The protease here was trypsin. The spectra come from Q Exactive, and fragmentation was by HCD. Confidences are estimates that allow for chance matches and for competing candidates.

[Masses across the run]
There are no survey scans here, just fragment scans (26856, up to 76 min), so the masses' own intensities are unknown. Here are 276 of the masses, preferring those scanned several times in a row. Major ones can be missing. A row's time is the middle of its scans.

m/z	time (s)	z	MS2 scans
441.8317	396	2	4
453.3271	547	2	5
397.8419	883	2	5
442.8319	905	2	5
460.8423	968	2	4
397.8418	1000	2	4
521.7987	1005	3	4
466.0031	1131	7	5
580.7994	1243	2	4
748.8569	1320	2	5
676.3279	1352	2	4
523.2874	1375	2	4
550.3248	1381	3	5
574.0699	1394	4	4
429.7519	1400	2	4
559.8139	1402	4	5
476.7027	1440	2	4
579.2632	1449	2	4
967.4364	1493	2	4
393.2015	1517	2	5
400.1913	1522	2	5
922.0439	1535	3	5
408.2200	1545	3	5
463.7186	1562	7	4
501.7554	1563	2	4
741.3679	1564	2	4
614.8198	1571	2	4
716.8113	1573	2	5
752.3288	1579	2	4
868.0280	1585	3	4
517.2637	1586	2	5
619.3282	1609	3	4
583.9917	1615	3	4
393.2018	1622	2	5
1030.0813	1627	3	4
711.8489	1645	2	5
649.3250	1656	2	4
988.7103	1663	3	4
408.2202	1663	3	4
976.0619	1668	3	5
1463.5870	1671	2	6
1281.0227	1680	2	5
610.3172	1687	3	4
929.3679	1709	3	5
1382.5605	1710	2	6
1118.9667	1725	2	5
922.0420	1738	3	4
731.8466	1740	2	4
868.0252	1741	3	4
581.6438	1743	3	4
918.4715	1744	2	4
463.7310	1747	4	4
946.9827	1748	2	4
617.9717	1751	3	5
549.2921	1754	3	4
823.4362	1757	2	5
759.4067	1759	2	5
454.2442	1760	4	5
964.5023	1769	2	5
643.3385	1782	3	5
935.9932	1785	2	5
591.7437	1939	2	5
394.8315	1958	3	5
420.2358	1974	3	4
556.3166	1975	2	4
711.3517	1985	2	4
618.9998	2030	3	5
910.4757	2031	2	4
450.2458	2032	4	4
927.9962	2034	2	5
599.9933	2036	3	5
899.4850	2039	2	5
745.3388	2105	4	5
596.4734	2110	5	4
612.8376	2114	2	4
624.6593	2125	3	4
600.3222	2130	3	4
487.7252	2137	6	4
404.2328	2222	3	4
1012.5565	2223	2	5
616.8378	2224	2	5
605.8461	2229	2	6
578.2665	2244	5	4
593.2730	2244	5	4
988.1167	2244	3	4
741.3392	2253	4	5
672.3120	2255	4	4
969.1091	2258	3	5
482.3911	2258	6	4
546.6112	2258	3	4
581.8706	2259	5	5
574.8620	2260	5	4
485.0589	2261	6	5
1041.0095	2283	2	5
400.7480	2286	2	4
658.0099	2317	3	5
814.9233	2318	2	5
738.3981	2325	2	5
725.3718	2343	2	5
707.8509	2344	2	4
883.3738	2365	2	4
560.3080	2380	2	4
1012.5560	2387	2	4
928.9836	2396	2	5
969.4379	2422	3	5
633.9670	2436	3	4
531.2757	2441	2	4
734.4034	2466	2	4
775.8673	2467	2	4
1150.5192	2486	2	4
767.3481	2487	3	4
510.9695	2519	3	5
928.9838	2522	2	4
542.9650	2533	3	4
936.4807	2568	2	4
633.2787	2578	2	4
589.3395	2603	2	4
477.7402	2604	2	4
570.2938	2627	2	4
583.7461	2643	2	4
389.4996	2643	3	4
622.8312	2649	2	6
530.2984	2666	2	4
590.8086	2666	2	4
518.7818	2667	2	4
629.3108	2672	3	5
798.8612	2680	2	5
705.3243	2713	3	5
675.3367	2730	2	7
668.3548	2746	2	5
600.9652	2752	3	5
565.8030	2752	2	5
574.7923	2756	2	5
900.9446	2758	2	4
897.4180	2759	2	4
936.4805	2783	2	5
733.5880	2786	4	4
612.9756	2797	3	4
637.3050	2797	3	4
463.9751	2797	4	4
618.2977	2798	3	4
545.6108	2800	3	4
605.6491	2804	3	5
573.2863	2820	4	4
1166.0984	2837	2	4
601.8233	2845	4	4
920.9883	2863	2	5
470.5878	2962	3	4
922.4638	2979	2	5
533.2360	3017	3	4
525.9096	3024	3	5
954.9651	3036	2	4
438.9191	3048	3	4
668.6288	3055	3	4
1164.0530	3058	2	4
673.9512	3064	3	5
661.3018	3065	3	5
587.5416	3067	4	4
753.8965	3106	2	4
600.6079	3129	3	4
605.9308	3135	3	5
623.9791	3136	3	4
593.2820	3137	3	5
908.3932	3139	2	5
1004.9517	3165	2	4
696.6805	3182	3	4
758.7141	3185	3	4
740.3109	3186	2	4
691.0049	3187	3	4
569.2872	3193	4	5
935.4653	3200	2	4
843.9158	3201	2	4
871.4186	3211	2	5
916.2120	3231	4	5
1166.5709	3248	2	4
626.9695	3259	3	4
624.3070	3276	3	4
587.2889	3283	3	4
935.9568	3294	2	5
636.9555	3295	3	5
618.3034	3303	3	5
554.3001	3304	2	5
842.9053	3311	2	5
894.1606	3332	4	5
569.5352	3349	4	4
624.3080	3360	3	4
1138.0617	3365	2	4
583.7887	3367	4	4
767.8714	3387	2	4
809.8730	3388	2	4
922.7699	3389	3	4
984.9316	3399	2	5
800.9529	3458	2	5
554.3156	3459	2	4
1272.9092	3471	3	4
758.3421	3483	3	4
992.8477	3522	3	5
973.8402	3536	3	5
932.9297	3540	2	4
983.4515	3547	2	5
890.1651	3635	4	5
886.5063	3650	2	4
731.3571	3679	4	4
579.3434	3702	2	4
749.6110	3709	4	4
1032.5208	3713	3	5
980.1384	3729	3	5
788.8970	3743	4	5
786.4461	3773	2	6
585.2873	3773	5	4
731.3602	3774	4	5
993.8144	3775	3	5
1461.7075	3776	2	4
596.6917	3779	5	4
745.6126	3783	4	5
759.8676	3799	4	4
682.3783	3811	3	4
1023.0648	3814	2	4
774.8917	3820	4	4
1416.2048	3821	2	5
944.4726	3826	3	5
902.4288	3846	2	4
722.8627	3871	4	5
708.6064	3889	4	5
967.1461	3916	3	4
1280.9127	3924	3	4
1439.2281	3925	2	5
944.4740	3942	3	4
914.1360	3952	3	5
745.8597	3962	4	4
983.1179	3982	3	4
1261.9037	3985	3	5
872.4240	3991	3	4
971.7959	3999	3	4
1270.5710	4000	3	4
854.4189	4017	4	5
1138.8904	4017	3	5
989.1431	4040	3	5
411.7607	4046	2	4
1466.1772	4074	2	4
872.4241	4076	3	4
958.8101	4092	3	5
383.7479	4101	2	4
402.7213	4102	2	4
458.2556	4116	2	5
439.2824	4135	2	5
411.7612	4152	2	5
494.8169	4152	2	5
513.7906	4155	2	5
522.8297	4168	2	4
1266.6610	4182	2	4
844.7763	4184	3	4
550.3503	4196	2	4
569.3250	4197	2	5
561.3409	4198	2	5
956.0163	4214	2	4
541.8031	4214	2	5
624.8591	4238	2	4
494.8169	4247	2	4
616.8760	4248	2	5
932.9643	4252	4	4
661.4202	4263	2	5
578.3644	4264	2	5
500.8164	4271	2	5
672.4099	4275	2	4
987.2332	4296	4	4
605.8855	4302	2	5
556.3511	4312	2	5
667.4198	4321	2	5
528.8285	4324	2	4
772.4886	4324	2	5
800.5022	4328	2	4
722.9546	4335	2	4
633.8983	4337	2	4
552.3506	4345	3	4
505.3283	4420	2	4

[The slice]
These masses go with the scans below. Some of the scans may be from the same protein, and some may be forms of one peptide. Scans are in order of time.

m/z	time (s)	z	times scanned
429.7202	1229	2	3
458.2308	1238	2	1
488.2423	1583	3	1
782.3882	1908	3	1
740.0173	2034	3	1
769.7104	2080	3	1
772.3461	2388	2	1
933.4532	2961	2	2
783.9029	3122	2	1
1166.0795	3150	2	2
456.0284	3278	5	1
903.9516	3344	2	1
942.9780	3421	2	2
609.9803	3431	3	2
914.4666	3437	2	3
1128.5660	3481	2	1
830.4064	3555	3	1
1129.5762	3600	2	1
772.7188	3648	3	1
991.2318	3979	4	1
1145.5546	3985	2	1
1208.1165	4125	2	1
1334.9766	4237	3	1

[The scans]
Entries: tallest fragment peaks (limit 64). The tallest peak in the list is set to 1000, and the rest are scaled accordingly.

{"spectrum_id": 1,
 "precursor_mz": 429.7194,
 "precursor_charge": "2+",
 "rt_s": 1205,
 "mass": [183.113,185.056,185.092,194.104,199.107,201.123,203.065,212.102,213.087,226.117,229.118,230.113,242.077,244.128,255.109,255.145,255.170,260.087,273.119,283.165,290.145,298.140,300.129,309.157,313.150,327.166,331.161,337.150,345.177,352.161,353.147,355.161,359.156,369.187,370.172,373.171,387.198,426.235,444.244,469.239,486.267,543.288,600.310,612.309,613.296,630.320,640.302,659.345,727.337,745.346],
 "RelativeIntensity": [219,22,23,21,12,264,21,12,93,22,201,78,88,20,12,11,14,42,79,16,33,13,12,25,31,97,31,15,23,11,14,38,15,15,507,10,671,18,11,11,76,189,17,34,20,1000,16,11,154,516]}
Peaks accounted for:
185.056: int(DS-H2O)
185.092: int(PD-CO)
201.123: a_2
203.065: int(DS)
213.087: int(PD)
226.117: int(SGV-H2O)
229.118: b_2
242.077: int(DSG-H2O)
244.128: int(SGV)
260.087: int(DSG)
273.119: y_2-NH3
290.145: y_2
298.140: b_3-H2O
345.177: a_4
355.161: b_4-H2O
359.156: int(DSGV)
369.187: y_3-H2O
370.172: y_3-NH3
373.171: b_4
387.198: y_3
469.239: y_4-NH3
486.267: y_4
543.288: y_5
612.309: y_6-H2O
613.296: y_6-NH3
630.320: y_6
727.337: y_7-H2O
745.346: y_7
Leading candidate: LDSGVPDR
Conf.: 99%
Next best: -

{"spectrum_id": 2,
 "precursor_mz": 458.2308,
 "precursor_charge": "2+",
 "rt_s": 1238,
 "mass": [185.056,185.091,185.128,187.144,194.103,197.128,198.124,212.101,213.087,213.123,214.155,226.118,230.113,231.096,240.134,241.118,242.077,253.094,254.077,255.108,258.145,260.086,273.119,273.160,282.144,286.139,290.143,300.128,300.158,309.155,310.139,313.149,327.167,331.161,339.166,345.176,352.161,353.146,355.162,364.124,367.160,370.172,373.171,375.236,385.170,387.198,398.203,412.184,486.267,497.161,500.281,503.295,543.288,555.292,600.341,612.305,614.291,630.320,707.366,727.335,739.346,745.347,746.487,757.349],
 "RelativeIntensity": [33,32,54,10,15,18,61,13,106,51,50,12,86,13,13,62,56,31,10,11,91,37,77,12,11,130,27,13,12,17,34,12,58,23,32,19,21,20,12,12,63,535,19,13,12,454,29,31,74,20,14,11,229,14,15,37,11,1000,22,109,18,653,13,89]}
Compared with scan 1, the neutral mass is about 57.02 Da heavier. Shared peaks include that scan's y_2, y_3, y_4, y_5, y_6 and y_7. Moved by the same mass: scan 1's b_2 to 286.139.
Peaks accounted for:
185.091: int(PD-CO)
197.128: int(VP)
213.087: int(PD)
242.077: int(DSG-H2O)
258.145: a_2
260.086: int(DSG)
273.119: y_2-NH3
286.139: b_2
290.143: y_2
345.176: a_3
355.162: b_3-H2O
370.172: y_3-NH3
373.171: b_3
387.198: y_3
412.184: b_4-H2O
486.267: y_4
543.288: y_5
612.305: y_6-H2O
630.320: y_6
727.335: y_7-H2O
745.347: y_7
Leading candidate: (cam)-LDSGVPDR
Conf.: 85%
Next best: -

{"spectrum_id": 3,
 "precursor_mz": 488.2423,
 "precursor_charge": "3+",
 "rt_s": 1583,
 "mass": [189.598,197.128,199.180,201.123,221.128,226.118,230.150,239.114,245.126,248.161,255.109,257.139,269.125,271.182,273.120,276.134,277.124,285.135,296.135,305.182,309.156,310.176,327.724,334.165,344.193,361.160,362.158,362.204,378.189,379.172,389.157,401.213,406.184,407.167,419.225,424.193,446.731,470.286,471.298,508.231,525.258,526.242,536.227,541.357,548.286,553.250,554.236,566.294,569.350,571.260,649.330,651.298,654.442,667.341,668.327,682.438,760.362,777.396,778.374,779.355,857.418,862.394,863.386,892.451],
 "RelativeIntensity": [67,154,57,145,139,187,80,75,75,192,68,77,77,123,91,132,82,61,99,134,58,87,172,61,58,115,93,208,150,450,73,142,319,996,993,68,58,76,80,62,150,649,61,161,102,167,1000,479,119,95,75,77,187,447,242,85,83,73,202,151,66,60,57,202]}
Peaks accounted for:
226.118: int(PQ)
230.150: y_2-H2O
239.114: int(TH)
245.126: int(FP)
248.161: y_2
257.139: int(HF-CO)
269.125: b_3-H2O
273.120: int(GGGT)
285.135: int(HF)
296.135: int(GTH)
305.182: y_3
344.193: y_4-H2O
362.204: y_4
401.213: y_5-H2O
406.184: b_4-H2O
407.167: b_4-NH3
419.225: y_5
424.193: b_4
446.731: y_9²⁺
548.286: y_6-H2O
553.250: b_5-H2O
554.236: b_5-NH3
566.294: y_6
571.260: b_5
649.330: y_7-H2O
667.341: y_7
777.396: y_8-H2O
892.451: y_9
Leading candidate: QGTHFPQTFGGGTK
Conf.: 99%
Next best: -

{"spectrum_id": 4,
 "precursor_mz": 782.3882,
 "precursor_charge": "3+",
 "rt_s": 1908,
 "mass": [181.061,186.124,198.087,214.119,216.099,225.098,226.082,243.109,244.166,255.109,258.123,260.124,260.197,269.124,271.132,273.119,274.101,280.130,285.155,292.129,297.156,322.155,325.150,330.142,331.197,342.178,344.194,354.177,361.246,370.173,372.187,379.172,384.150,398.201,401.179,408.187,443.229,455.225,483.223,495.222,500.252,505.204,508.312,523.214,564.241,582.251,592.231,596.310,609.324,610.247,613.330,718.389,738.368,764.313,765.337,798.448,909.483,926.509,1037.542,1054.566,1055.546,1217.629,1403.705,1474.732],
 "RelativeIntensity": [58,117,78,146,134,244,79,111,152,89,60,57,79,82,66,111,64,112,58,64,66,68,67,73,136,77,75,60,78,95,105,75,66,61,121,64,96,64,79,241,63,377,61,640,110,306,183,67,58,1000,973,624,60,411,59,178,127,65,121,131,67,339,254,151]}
Peaks accounted for:
244.166: y_2
255.109: int(GTN-H2O)
269.124: b_3-H2O
273.119: int(GTN)
285.155: int(NVA)
330.142: int(SQN)
331.197: y_3
342.178: int(QNV)
370.173: int(PGQS)
372.187: int(NVGT)
384.150: b_4-NH3
401.179: b_4
483.223: b_5-NH3
500.252: b_5
596.310: y_6-NH3
609.324: y_10²⁺
613.330: y_6
798.448: y_7
909.483: y_8-NH3
926.509: y_8
1037.542: y_9-NH3
1054.566: y_9
1217.629: y_10
1403.705: y_11
1474.732: y_12
Leading candidate: ASQNVGTNVAWYQQK(cam)PGQSPK
Conf.: 90%
Next best: -

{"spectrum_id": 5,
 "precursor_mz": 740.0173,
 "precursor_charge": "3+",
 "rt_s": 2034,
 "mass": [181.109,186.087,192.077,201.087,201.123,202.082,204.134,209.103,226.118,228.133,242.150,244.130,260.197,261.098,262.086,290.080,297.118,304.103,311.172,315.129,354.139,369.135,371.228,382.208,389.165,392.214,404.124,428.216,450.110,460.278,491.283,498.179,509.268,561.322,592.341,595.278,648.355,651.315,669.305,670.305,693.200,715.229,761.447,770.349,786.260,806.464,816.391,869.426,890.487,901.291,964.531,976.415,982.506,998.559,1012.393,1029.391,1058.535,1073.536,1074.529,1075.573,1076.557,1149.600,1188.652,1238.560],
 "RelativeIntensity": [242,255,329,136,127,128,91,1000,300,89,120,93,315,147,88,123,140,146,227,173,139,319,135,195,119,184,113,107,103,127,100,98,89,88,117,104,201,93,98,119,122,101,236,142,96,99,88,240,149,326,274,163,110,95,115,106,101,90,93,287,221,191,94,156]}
Peaks accounted for:
181.109: a_2
209.103: b_2
260.197: y_2
297.118: int(NAE-H2O)
315.129: int(NAE)
369.135: b_3
371.228: y_3-H2O
389.165: int(STAE)
404.124: int(C(cam)GAD)
428.216: int(INAE)
450.110: int(C(cam)EC(cam))
460.278: y_4
498.179: b_4
561.322: y_5
648.355: y_6
715.229: b_6
761.447: y_7
786.260: b_7
890.487: y_8
901.291: b_8
1029.391: b_9
1058.535: y_10-NH3
1075.573: y_10
1188.652: y_11
Leading candidate: AHC(cam)EC(cam)GADKINAELSTAEIK at M+1
Conf.: 99%
Next best: -

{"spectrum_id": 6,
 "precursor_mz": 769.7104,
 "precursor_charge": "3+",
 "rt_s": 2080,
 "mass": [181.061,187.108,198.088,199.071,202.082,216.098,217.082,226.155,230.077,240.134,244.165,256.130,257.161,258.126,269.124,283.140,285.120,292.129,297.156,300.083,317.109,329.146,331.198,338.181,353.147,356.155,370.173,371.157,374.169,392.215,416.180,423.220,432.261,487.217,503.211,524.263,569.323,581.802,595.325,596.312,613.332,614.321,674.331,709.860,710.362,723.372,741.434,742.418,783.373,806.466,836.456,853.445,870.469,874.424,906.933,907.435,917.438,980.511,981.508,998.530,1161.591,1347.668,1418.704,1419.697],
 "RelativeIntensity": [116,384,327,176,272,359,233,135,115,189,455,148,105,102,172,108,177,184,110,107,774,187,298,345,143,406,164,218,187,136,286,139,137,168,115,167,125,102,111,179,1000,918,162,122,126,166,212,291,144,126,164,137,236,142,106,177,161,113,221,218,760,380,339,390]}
Peaks accounted for:
226.155: y_2-H2O
244.165: y_2
269.124: b_3-H2O
283.140: int(PGQ)
331.198: y_3
370.173: int(PGQS)
595.325: y_6-H2O
596.312: y_6-NH3
613.332: y_6
674.331: y_11²⁺
709.860: y_12²⁺
710.362: y_12²⁺ iso1
741.434: y_7
853.445: y_8-NH3
870.469: y_8
980.511: y_9-H2O
981.508: y_9-NH3
998.530: y_9
1161.591: y_10
1347.668: y_11
1418.704: y_12
1419.697: y_12 iso1
Leading candidate: ASQDVSTTVAWYQQ(deam)KPGQSPK
Conf.: 55%
Next best: ASQDVSTTVAWYQQKPGQ(deam)SPK - 30%

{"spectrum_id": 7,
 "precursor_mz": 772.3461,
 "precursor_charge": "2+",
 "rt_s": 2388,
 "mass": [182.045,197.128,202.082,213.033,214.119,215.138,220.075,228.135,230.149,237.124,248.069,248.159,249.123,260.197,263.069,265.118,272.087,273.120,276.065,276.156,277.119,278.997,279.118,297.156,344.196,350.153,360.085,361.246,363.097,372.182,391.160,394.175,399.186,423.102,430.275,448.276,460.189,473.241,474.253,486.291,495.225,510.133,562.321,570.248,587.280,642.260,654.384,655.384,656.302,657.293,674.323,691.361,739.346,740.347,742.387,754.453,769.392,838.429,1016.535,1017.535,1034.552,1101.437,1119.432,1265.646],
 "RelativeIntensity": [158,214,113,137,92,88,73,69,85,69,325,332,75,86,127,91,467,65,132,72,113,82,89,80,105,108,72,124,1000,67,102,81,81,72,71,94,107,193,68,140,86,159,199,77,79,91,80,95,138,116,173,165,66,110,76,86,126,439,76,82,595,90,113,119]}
Peaks accounted for:
197.128: int(PV)
202.082: int(NS)
215.138: int(IT)
220.075: a_2
230.149: y_2-H2O
248.069: b_2
248.159: y_2
249.123: int(FE-CO)
263.069: int(DM(ox))
276.065: int(C(cam)D)
277.119: int(FE)
344.196: int(PVF)
361.246: y_3
363.097: b_3
391.160: int(FEN)
423.102: int(C(cam)DM(ox))
448.276: y_4
473.241: int(PVFE)
510.133: b_4
562.321: y_5
587.280: int(PVFEN)
691.361: y_6
740.347: parent-CH4SO²⁺
838.429: y_7
1016.535: y_9-H2O
1017.535: y_9-H2O iso1
1034.552: y_9
Leading candidate: SC(cam)DM(ox)PVFENSITK
Conf.: 99%
Next best: -

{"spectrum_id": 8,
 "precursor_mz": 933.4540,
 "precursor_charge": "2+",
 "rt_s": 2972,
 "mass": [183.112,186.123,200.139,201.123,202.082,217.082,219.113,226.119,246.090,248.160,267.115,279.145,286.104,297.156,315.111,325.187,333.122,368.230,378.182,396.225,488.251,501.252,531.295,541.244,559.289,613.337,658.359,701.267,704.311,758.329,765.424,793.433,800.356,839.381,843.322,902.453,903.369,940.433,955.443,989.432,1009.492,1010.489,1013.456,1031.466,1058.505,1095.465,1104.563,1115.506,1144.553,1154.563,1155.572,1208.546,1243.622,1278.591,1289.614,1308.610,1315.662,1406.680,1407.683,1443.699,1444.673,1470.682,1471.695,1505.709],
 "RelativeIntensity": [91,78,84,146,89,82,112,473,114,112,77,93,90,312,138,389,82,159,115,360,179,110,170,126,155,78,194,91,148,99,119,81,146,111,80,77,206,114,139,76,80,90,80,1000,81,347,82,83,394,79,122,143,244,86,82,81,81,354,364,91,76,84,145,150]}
Peaks accounted for:
248.160: y_2
279.145: b_3-H2O
297.156: b_3
325.187: int(PQV)
368.230: a_4
396.225: b_4
488.251: int(PQVY)
531.295: a_5
559.289: b_5
658.359: b_6
1031.466: y_9-CH4SO
1095.465: y_9
1144.553: y_10-CH4SO
1208.546: y_10
1243.622: y_11-CH4SO
1289.614: y_11-H2O
1406.680: y_12-CH4SO
1407.683: y_12-CH4SO iso1
1470.682: y_12
1471.695: y_12 iso1
Leading candidate: APQVYVLPPPEEEM(ox)TK with a sodium ion in place of a proton (+21.982 Da) (unlocalised)
Conf.: 40%
Next best: -

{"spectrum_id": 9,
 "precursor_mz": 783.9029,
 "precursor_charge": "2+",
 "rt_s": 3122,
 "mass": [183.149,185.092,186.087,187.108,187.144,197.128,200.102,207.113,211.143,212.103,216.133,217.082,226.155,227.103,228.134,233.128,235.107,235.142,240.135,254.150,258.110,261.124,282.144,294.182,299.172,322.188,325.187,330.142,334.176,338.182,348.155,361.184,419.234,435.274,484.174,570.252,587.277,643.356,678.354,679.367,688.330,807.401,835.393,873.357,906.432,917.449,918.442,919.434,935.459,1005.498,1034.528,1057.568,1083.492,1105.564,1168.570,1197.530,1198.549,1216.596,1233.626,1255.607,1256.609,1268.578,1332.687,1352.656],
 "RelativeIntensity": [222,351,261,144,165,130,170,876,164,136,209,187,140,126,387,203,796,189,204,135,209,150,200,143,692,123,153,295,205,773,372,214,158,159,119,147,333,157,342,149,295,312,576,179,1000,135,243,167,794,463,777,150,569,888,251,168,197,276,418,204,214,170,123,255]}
Peaks accounted for:
207.113: a_2
235.107: b_2
299.172: int(VQA)
322.188: y_2
334.176: b_3
435.274: y_3
678.354: y_5
807.401: y_6
917.449: y_7-H2O
918.442: y_7-NH3
935.459: y_7
1034.528: y_8
1105.564: y_9
1216.596: y_10-NH3
1233.626: y_10
1332.687: y_11
Leading candidate: AYVQAVQENEIFR
Conf.: 99%
Next best: -

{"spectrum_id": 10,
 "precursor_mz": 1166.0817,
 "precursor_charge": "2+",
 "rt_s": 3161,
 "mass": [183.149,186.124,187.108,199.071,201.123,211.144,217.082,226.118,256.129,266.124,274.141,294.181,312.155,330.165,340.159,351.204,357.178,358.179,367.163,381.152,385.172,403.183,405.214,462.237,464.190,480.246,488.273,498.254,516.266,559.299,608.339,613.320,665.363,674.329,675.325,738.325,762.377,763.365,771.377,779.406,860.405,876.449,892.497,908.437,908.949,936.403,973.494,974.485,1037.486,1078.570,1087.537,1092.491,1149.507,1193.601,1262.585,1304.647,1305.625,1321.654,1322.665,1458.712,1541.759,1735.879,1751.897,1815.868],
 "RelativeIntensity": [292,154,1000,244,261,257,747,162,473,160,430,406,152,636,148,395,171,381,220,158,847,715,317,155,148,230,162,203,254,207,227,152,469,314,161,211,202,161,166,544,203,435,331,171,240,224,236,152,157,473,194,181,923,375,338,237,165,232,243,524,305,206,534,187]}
Peaks accounted for:
183.149: int(LP-CO)
186.124: y_1-H2O
187.108: b_2
199.071: int(SE-H2O)
211.144: int(LP)
217.082: int(SE)
256.129: b_3-H2O
266.124: int(HQ)
274.141: b_3
312.155: int(SEL-H2O)
330.165: int(SEL)
351.204: y_2
358.179: int(PIM(ox))
381.152: int(HQD)
385.172: b_4-H2O
403.183: b_4
405.214: int(KEF)
462.237: y_3-H2O
480.246: y_3
488.273: a_5
498.254: b_5-H2O
516.266: b_5
608.339: y_4
613.320: b_6
665.363: y_5
738.325: int(PIM(ox)HQD)
762.377: y_6-NH3
779.406: y_6
892.497: y_7
1078.570: y_8
1193.601: y_9
1321.654: y_10
1322.665: y_10 iso1
1458.712: y_11
1541.759: y_12-CH4SO
1751.897: y_14-CH4SO
Leading candidate: SVSELPIM(ox)HQDWLNGKEFK(cam)
Conf.: 35%
Next best: SVSELPIM(ox)HQDWLNGKE(cam)FK - 30%; SVSELPIM(ox)HQDWLNGK(cam)EFK - 10%

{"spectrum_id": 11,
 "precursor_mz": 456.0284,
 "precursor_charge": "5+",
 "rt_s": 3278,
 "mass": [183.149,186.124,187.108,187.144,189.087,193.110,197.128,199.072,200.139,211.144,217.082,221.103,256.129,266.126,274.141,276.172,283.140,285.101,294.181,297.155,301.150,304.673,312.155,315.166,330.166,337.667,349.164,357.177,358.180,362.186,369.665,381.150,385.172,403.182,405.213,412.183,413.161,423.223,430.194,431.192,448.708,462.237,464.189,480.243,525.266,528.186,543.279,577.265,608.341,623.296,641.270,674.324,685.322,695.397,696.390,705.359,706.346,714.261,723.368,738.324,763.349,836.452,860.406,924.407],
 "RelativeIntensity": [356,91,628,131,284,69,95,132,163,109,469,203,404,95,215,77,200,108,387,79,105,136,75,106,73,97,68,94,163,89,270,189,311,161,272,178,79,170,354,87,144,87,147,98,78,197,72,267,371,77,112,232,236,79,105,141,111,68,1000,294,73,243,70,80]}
Peaks accounted for:
187.108: b_2
256.129: b_3-H2O
274.141: b_3
276.172: y_2-H2O
294.181: y_2
297.155: int(GKE-H2O)
301.150: int(N(deam)GK)
304.673: y_5²⁺
312.155: int(SEL-H2O)
315.166: int(GKE)
330.166: int(SEL)
358.180: int(PIM(ox))
362.186: y_6²⁺
381.150: int(HQD)
385.172: b_4-H2O
403.182: b_4
405.213: y_3-H2O
413.161: int(M(ox)HQ)
423.223: y_3
430.194: int(N(deam)GKE)
462.237: int(GKEF)
528.186: int(M(ox)HQD)
608.341: y_5
623.296: int(PIM(ox)HQ)
705.359: y_6-H2O
706.346: y_6-NH3
723.368: y_6
738.324: int(PIM(ox)HQD)
836.452: y_7
Leading candidate: SVSELPIM(ox)HQDWLN(deam)GKEFK at M+1
Conf.: 80%
Next best: -

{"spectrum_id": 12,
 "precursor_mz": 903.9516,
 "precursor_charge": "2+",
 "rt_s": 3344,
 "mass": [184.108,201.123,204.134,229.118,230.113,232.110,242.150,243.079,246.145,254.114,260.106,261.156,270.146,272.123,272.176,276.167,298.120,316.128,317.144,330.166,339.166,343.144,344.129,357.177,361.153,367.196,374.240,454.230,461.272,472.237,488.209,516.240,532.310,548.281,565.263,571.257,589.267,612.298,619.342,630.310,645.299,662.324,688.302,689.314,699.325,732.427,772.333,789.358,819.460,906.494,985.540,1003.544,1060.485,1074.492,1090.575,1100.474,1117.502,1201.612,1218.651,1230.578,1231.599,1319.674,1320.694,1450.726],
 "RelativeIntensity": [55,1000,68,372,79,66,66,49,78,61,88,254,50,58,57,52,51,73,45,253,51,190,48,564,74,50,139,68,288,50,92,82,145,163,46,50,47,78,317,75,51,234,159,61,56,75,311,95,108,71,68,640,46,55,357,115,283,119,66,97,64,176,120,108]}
Peaks accounted for:
201.123: a_2
204.134: y_2
229.118: b_2
230.113: int(TQ)
232.110: int(QM-CO)
242.150: int(IQ)
254.114: int(SPS-H2O)
260.106: int(QM)
261.156: y_3
272.123: int(SPS)
317.144: int(TQS)
339.166: b_3-H2O
343.144: int(QMT-H2O)
357.177: b_3
361.153: int(QMT)
374.240: y_4
461.272: y_5
472.237: int(PSSLS)
532.310: y_6
571.257: b_5-H2O
589.267: b_5
619.342: y_7
732.427: y_8
819.460: y_9
906.494: y_10
985.540: y_11-H2O
1003.544: y_11
1090.575: y_12
1201.612: y_13-NH3
1319.674: y_14
1450.726: y_15
Leading candidate: DIQMTQSPSSLSASLGGK
Conf.: 99%
Next best: -

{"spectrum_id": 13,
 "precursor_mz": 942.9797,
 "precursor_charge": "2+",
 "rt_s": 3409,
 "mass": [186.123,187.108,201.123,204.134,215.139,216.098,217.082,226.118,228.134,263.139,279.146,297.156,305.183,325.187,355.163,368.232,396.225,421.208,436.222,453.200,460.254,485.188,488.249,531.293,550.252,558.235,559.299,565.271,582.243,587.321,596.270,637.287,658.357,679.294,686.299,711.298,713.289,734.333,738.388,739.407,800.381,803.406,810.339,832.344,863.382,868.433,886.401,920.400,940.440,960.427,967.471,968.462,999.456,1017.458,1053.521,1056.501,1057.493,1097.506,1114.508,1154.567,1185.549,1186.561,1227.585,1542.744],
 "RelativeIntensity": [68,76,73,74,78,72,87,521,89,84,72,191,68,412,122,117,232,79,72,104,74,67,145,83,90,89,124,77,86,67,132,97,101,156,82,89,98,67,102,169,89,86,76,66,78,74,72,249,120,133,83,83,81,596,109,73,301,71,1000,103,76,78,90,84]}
Peaks accounted for: none
Leading candidate: unknown

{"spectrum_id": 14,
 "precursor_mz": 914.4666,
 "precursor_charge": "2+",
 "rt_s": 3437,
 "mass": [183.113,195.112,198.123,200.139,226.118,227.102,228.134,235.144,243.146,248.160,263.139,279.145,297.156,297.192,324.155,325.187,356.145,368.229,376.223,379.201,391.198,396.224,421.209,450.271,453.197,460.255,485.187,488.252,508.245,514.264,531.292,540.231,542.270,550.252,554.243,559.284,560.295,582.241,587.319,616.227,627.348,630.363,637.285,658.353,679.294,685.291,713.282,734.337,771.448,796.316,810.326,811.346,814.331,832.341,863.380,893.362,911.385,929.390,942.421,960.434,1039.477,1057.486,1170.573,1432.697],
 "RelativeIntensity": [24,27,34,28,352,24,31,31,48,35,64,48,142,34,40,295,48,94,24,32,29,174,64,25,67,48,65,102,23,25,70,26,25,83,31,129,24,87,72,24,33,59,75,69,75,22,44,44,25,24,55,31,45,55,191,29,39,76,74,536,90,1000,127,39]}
Peaks accounted for:
195.112: int(PP)
198.123: int(PQ-CO)
200.139: int(QV-CO)
226.118: int(PQ)
227.102: int(PE)
228.134: int(QV)
235.144: int(VY-CO)
248.160: y_2
263.139: int(VY)
279.145: b_3-H2O
297.156: b_3
324.155: int(PPE)
325.187: int(PQV)
356.145: int(PEE)
368.229: a_4
376.223: int(YVL)
379.201: y_3
391.198: int(QVY)
396.224: b_4
421.209: int(PPPE)
453.197: int(PPEE)
485.187: int(PEEE)
488.252: int(PQVY)
508.245: y_4
531.292: a_5
550.252: int(PPPEE)
559.284: b_5
582.241: int(PPEEE)
587.319: int(PQVYV)
616.227: int(PEEEM)
630.363: a_6
637.285: y_5
658.353: b_6
679.294: int(PPPEEE)
713.282: int(PPEEEM)
771.448: b_7
863.380: y_7
942.421: y_8-H2O
960.434: y_8
1039.477: y_9-H2O
1057.486: y_9
1170.573: y_10
1432.697: y_12
Leading candidate: APQVYVLPPPEEEMTK
Conf.: 99%
Next best: -

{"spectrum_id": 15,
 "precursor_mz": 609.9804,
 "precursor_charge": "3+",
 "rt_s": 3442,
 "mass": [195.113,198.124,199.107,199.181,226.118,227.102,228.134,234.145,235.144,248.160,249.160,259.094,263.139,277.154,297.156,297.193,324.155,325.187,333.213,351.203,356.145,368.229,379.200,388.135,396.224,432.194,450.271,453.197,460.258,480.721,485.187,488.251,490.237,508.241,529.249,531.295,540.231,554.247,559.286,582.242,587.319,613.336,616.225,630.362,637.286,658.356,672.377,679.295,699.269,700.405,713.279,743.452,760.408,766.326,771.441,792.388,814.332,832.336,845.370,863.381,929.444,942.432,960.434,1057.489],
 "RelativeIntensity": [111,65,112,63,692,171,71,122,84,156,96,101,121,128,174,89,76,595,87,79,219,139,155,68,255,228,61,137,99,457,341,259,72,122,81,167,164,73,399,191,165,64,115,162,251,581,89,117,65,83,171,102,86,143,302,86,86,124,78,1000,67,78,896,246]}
Same neutral mass as scan 14, in a different charge state and at about the same time. Recurring here: scan 14's b_7, y_2, y_3, y_4, y_5, y_7, y_8 and y_9.
Peaks accounted for:
195.113: int(PP)
198.124: int(PQ-CO)
199.107: int(PE-CO)
226.118: int(PQ)
227.102: int(PE)
228.134: int(QV)
235.144: int(VY-CO)
248.160: y_2
259.094: int(EE)
263.139: int(VY)
297.156: b_3
324.155: int(PPE)
325.187: int(PQV)
356.145: int(PEE)
368.229: a_4
379.200: y_3
388.135: int(EEE)
396.224: b_4
432.194: y_7²⁺
453.197: int(PPEE)
480.721: y_8²⁺
485.187: int(PEEE)
488.251: int(PQVY)
490.237: y_4-H2O
508.241: y_4
529.249: y_9²⁺
531.295: a_5
559.286: b_5
582.242: int(PPEEE)
587.319: int(PQVYV)
616.225: int(PEEEM)
630.362: a_6
637.286: y_5
658.356: b_6
679.295: int(PPPEEE)
700.405: int(PQVYVL)
713.279: int(PPEEEM)
766.326: y_6
771.441: b_7
845.370: y_7-H2O
863.381: y_7
942.432: y_8-H2O
960.434: y_8
1057.489: y_9
Leading candidate: APQVYVLPPPEEEMTK
Conf.: 99%
Next best: -

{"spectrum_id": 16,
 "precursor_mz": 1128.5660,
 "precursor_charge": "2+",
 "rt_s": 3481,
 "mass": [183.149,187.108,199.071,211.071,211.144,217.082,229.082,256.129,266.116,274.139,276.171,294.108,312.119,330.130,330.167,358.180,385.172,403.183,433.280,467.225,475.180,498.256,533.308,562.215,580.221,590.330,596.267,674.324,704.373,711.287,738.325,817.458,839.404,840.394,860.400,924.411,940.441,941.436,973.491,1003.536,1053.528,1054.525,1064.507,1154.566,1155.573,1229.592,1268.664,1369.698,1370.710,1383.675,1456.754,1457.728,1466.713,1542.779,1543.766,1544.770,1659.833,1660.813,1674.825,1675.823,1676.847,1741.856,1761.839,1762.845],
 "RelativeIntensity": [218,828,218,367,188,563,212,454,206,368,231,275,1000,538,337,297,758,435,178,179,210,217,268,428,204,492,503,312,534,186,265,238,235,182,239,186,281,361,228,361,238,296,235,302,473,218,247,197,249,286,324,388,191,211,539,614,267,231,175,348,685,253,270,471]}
Peaks accounted for: none
Leading candidate: not identified

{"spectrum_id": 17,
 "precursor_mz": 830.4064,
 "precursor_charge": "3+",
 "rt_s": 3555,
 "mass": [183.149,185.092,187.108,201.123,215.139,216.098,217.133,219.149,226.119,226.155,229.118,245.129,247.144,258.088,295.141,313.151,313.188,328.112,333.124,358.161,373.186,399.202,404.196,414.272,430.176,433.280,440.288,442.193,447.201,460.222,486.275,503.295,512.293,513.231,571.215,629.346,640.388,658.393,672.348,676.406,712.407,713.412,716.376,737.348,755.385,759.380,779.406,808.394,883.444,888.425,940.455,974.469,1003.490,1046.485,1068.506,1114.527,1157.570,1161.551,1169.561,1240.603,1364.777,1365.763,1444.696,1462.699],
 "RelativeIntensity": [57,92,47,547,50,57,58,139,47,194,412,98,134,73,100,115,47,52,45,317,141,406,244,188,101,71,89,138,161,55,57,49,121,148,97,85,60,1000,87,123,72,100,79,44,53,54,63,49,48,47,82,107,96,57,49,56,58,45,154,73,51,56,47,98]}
Peaks accounted for:
215.139: a_2
404.196: y_3
629.346: y_5
716.376: y_6
1003.490: y_9
1114.527: y_10-NH3
1444.696: y_13-H2O
1462.699: y_13
Leading candidate: ELELPSQEVPSFQGTESPKPC(cam)K at M+2
Conf.: 35%
Next best: ELELPSQ(deam)EVPSFQGTESPKPC(cam)K at M+1 - 20%

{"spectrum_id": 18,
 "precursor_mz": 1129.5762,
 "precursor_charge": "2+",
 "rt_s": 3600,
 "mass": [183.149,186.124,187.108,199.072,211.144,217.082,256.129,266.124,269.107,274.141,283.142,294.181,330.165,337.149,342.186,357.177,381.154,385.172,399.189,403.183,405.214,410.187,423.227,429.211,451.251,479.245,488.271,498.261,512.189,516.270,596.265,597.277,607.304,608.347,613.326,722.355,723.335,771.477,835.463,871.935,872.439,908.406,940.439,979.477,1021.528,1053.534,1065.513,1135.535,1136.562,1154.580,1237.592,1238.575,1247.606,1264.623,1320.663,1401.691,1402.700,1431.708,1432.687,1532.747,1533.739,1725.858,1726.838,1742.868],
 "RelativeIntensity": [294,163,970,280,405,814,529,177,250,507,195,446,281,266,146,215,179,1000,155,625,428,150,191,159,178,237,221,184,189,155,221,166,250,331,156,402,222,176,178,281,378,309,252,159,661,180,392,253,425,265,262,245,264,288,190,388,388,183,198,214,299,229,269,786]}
Peaks accounted for:
183.149: int(LP-CO)
186.124: int(GK)
187.108: b_2
199.072: int(SE-H2O)
211.144: int(LP)
217.082: int(SE)
256.129: b_3-H2O
266.124: int(HQ)
269.107: int(MH)
274.141: b_3
294.181: y_2
330.165: int(SEL)
342.186: int(PIM)
381.154: int(HQD)
385.172: b_4-H2O
403.183: b_4
405.214: y_3-H2O
423.227: y_3
429.211: int(NGKE)
479.245: int(PIMH)
488.271: a_5
498.261: b_5-H2O
512.189: int(MHQD)
516.270: b_5
607.304: int(PIMHQ)
608.347: y_5
613.326: b_6
835.463: y_7
871.935: y_14²⁺
872.439: y_14²⁺ iso1
1021.528: y_8
1136.562: y_9
1237.592: b_11
1247.606: y_10-NH3
1264.623: y_10
1401.691: y_11
1402.700: y_11 iso1
1532.747: y_12
1533.739: y_12 iso1
1725.858: y_14-NH3
1742.868: y_14
Leading candidate: SVSELPIMHQDWLNGKEFK
Conf.: 99%
Next best: -

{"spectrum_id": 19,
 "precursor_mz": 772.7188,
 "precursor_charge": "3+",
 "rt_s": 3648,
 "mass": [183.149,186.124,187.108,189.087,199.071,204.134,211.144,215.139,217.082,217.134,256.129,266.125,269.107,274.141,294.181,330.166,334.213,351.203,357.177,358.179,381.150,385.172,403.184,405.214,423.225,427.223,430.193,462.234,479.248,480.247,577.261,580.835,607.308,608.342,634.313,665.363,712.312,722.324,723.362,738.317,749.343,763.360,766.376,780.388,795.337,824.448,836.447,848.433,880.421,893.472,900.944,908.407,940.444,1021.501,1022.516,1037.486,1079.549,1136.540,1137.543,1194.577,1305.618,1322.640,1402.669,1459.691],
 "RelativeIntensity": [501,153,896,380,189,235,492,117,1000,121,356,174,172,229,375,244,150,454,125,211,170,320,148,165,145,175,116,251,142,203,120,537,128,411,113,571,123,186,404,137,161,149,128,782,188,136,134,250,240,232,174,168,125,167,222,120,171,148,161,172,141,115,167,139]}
Against scan 18, the neutral mass is about 58.00 Da heavier. Shared peaks include that scan's b_2, b_3, b_4, y_2 and y_3. Moved by the same mass: that scan's y_7 to 893.472, y_8 to 1079.549, y_9 to 1194.577, y_10 to 1322.640, y_11 to 1459.691.
Peaks accounted for:
187.108: b_2
256.129: b_3-H2O
274.141: b_3
294.181: y_2
330.166: int(SEL)
381.150: int(HQD)
385.172: b_4-H2O
403.184: b_4
405.214: y_3-H2O
423.225: y_3
479.248: int(PIMH)
763.360: y_6-NH3
780.388: y_6
893.472: y_7
900.944: y_14²⁺
1079.549: y_8
1194.577: y_9
1305.618: y_10-NH3
1322.640: y_10
1459.691: y_11
Leading candidate: SVSELPIMHQDWLNGK(cm)EFK
Conf.: 50%
Next best: -

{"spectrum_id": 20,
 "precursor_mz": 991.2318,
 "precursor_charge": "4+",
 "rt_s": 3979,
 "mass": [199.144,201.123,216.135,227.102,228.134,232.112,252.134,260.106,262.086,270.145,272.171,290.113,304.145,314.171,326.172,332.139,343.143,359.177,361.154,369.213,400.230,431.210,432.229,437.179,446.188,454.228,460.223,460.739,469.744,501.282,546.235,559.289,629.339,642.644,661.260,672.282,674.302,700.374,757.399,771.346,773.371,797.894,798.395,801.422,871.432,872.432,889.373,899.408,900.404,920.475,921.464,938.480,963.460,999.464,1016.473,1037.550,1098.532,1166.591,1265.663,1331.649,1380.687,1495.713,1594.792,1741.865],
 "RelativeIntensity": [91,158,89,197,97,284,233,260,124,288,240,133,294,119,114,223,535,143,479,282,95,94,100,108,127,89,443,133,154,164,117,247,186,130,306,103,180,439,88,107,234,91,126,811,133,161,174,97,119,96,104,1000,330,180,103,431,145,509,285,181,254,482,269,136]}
Peaks accounted for:
199.144: int(VV)
201.123: b_2
216.135: int(SK)
227.102: int(PE)
228.134: int(VQ)
232.112: int(C(cam)V-CO)
260.106: int(C(cam)V)
262.086: int(TC(cam))
272.171: y_2
290.113: int(SW(ox))
314.171: int(VVD)
326.172: int(PEV)
343.143: b_3-H2O
359.177: int(C(cam)VV)
361.154: b_3
400.230: y_3
432.229: a_4
437.179: int(FSW(ox))
446.188: int(SKDD)
454.228: int(PEVQ)
460.223: b_4
460.739: y_8-H2O²⁺
469.744: y_8²⁺
501.282: y_4
559.289: b_5
629.339: y_5
700.374: y_6
797.894: y_14²⁺
798.395: y_14²⁺ iso1
801.422: y_7
871.432: y_15²⁺
920.475: y_8-H2O
938.480: y_8
963.460: y_16-H2O²⁺
1037.550: y_9
1166.591: y_10
1265.663: y_11
1331.649: b_12
1380.687: y_12
1495.713: y_13
1594.792: y_14
1741.865: y_15
Leading candidate: VTC(cam)VVVDISKDDPEVQFSW(ox)FVDDVEVHTAQTQPR
Conf.: 60%
Next best: VTC(cam)VVVDISKDDP(ox)EVQFSWFVDDVEVHTAQTQPR - 5%

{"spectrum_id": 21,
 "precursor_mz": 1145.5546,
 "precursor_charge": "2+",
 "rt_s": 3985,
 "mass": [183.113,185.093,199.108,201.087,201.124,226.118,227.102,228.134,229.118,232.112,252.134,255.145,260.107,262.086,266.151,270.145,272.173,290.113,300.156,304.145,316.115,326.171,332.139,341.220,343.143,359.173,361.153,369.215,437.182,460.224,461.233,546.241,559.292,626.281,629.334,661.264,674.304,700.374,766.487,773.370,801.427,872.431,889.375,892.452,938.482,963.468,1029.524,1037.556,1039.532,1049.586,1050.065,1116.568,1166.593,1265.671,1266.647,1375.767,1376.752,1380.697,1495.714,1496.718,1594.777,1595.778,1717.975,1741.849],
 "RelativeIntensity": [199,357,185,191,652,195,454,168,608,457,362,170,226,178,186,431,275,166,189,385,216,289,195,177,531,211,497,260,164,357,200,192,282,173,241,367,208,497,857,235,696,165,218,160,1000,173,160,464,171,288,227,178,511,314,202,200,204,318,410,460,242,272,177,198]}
Peaks accounted for:
255.145: y_2-NH3
272.173: y_2
629.334: y_5
700.374: y_6
801.427: y_7
938.482: y_8
1037.556: y_9
1166.593: y_10
1265.671: y_11
1380.697: y_12
1495.714: y_13
1496.718: y_13 iso1
1594.777: y_14
1595.778: y_14 iso1
1741.849: y_15
Leading candidate: QFSWFVDDVEVHTAQTQPR
Conf.: 99%
Next best: -

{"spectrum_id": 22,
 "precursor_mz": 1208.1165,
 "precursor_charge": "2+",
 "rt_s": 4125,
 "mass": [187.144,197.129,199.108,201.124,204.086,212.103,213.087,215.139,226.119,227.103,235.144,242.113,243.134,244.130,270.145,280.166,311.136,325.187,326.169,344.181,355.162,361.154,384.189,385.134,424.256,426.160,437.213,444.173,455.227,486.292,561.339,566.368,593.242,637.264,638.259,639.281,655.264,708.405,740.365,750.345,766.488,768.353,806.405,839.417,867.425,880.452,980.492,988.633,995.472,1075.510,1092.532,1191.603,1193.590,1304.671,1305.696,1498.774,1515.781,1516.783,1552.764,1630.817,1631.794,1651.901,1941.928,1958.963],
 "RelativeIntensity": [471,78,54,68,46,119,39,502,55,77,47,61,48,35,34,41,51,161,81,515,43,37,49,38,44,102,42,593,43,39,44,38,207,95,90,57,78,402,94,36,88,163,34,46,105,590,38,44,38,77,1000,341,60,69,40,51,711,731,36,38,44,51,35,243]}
Peaks accounted for:
187.144: a_2
197.129: b_2-H2O
201.124: int(SL)
212.103: int(PN)
213.087: int(DP)
215.139: b_2
242.113: int(PGS)
243.134: int(LE)
325.187: int(PNI)
326.169: b_3-H2O
344.181: b_3
385.134: int(PDGD)
424.256: int(PNIV)
444.173: int(PGSSD)
561.339: y_5
708.405: y_6
806.405: y_7-NH3
880.452: y_8
995.472: y_9
1075.510: y_10-NH3
1092.532: y_10
1191.603: y_11
1515.781: y_14
1516.783: y_14 iso1
1630.817: y_15
1941.928: b_19
1958.963: y_19
Leading candidate: TLEIPGSSDPNIVPDGDFSSLVR
Conf.: 90%
Next best: -

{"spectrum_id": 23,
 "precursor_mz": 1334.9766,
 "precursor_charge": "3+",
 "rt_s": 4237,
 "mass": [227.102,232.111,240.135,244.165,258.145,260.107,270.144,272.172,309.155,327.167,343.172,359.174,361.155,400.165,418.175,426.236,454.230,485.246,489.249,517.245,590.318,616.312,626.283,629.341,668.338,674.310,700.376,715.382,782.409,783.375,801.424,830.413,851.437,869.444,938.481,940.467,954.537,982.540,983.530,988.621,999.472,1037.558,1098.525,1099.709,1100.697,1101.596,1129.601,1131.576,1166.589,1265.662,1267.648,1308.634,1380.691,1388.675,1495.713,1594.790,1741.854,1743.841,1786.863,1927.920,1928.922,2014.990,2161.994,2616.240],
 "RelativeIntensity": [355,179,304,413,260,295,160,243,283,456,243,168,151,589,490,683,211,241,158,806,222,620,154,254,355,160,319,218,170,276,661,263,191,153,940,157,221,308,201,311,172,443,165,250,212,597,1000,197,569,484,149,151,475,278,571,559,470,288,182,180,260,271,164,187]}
Against scan 21, this peptide measures about 1712.81 Da heavier. The peaks in common include scan 21's y_8, y_9, y_10, y_11, y_12, y_13, y_14 and y_15.
Peaks accounted for:
227.102: int(PE)
232.111: int(C(cam)V-CO)
240.135: b_2-H2O
258.145: b_2
260.107: int(C(cam)V)
272.172: y_2
309.155: int(TQP-H2O)
327.167: int(TQP)
359.174: int(C(cam)VV)
361.155: int(TC(cam)V)
400.165: b_3-H2O
418.175: b_3
454.230: int(PEVQ)
489.249: a_4
517.245: b_4
616.312: b_5
629.341: y_5
700.376: y_6
715.382: b_6
801.424: y_7
830.413: b_7
938.481: y_8
999.472: y_17-NH3²⁺
1037.558: y_9
1166.589: y_10
1265.662: y_11
1380.691: y_12
1388.675: b_12
1495.713: y_13
1594.790: y_14
1741.854: y_15
1743.841: y_30²⁺
1927.920: y_16
1928.922: y_16 iso1
Leading candidate: (cam)-VTC(cam)VVVDISKDDPEVQFSWFVDDVEVHTAQTQPR
Conf.: 70%
Next best: -

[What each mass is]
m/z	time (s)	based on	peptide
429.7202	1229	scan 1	LDSGVPDR
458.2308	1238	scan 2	(cam)-LDSGVPDR
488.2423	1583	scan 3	QGTHFPQTFGGGTK
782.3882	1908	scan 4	ASQNVGTNVAWYQQK(cam)PGQSPK
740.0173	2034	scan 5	AHC(cam)EC(cam)GADKINAELSTAEIK at M+1
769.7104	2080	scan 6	ASQDVSTTVAWYQQ(deam)KPGQSPK (site uncertain)
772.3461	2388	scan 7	SC(cam)DM(ox)PVFENSITK
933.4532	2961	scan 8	APQVYVLPPPEEEM(ox)TK, carrying a sodium ion in place of a proton (+21.982 Da) at an undetermined site (only a guess)
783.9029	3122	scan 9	AYVQAVQENEIFR
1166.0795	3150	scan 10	SVSELPIM(ox)HQDWLNGKEFK(cam) (only a guess)
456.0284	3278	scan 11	SVSELPIM(ox)HQDWLN(deam)GKEFK at M+1 (uncertain)
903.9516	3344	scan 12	DIQMTQSPSSLSASLGGK
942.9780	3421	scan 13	unlabelled
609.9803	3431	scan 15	APQVYVLPPPEEEMTK
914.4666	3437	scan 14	APQVYVLPPPEEEMTK
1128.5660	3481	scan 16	unlabelled
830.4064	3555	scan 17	ELELPSQEVPSFQGTESPKPC(cam)K at M+2 (only a guess)
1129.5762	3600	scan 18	SVSELPIMHQDWLNGKEFK
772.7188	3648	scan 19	SVSELPIMHQDWLNGK(cm)EFK (uncertain)
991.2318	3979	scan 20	VTC(cam)VVVDISKDDPEVQFSW(ox)FVDDVEVHTAQTQPR (uncertain)
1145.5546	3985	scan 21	QFSWFVDDVEVHTAQTQPR
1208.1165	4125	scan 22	TLEIPGSSDPNIVPDGDFSSLVR
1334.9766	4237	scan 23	(cam)-VTC(cam)VVVDISKDDPEVQFSWFVDDVEVHTAQTQPR (uncertain)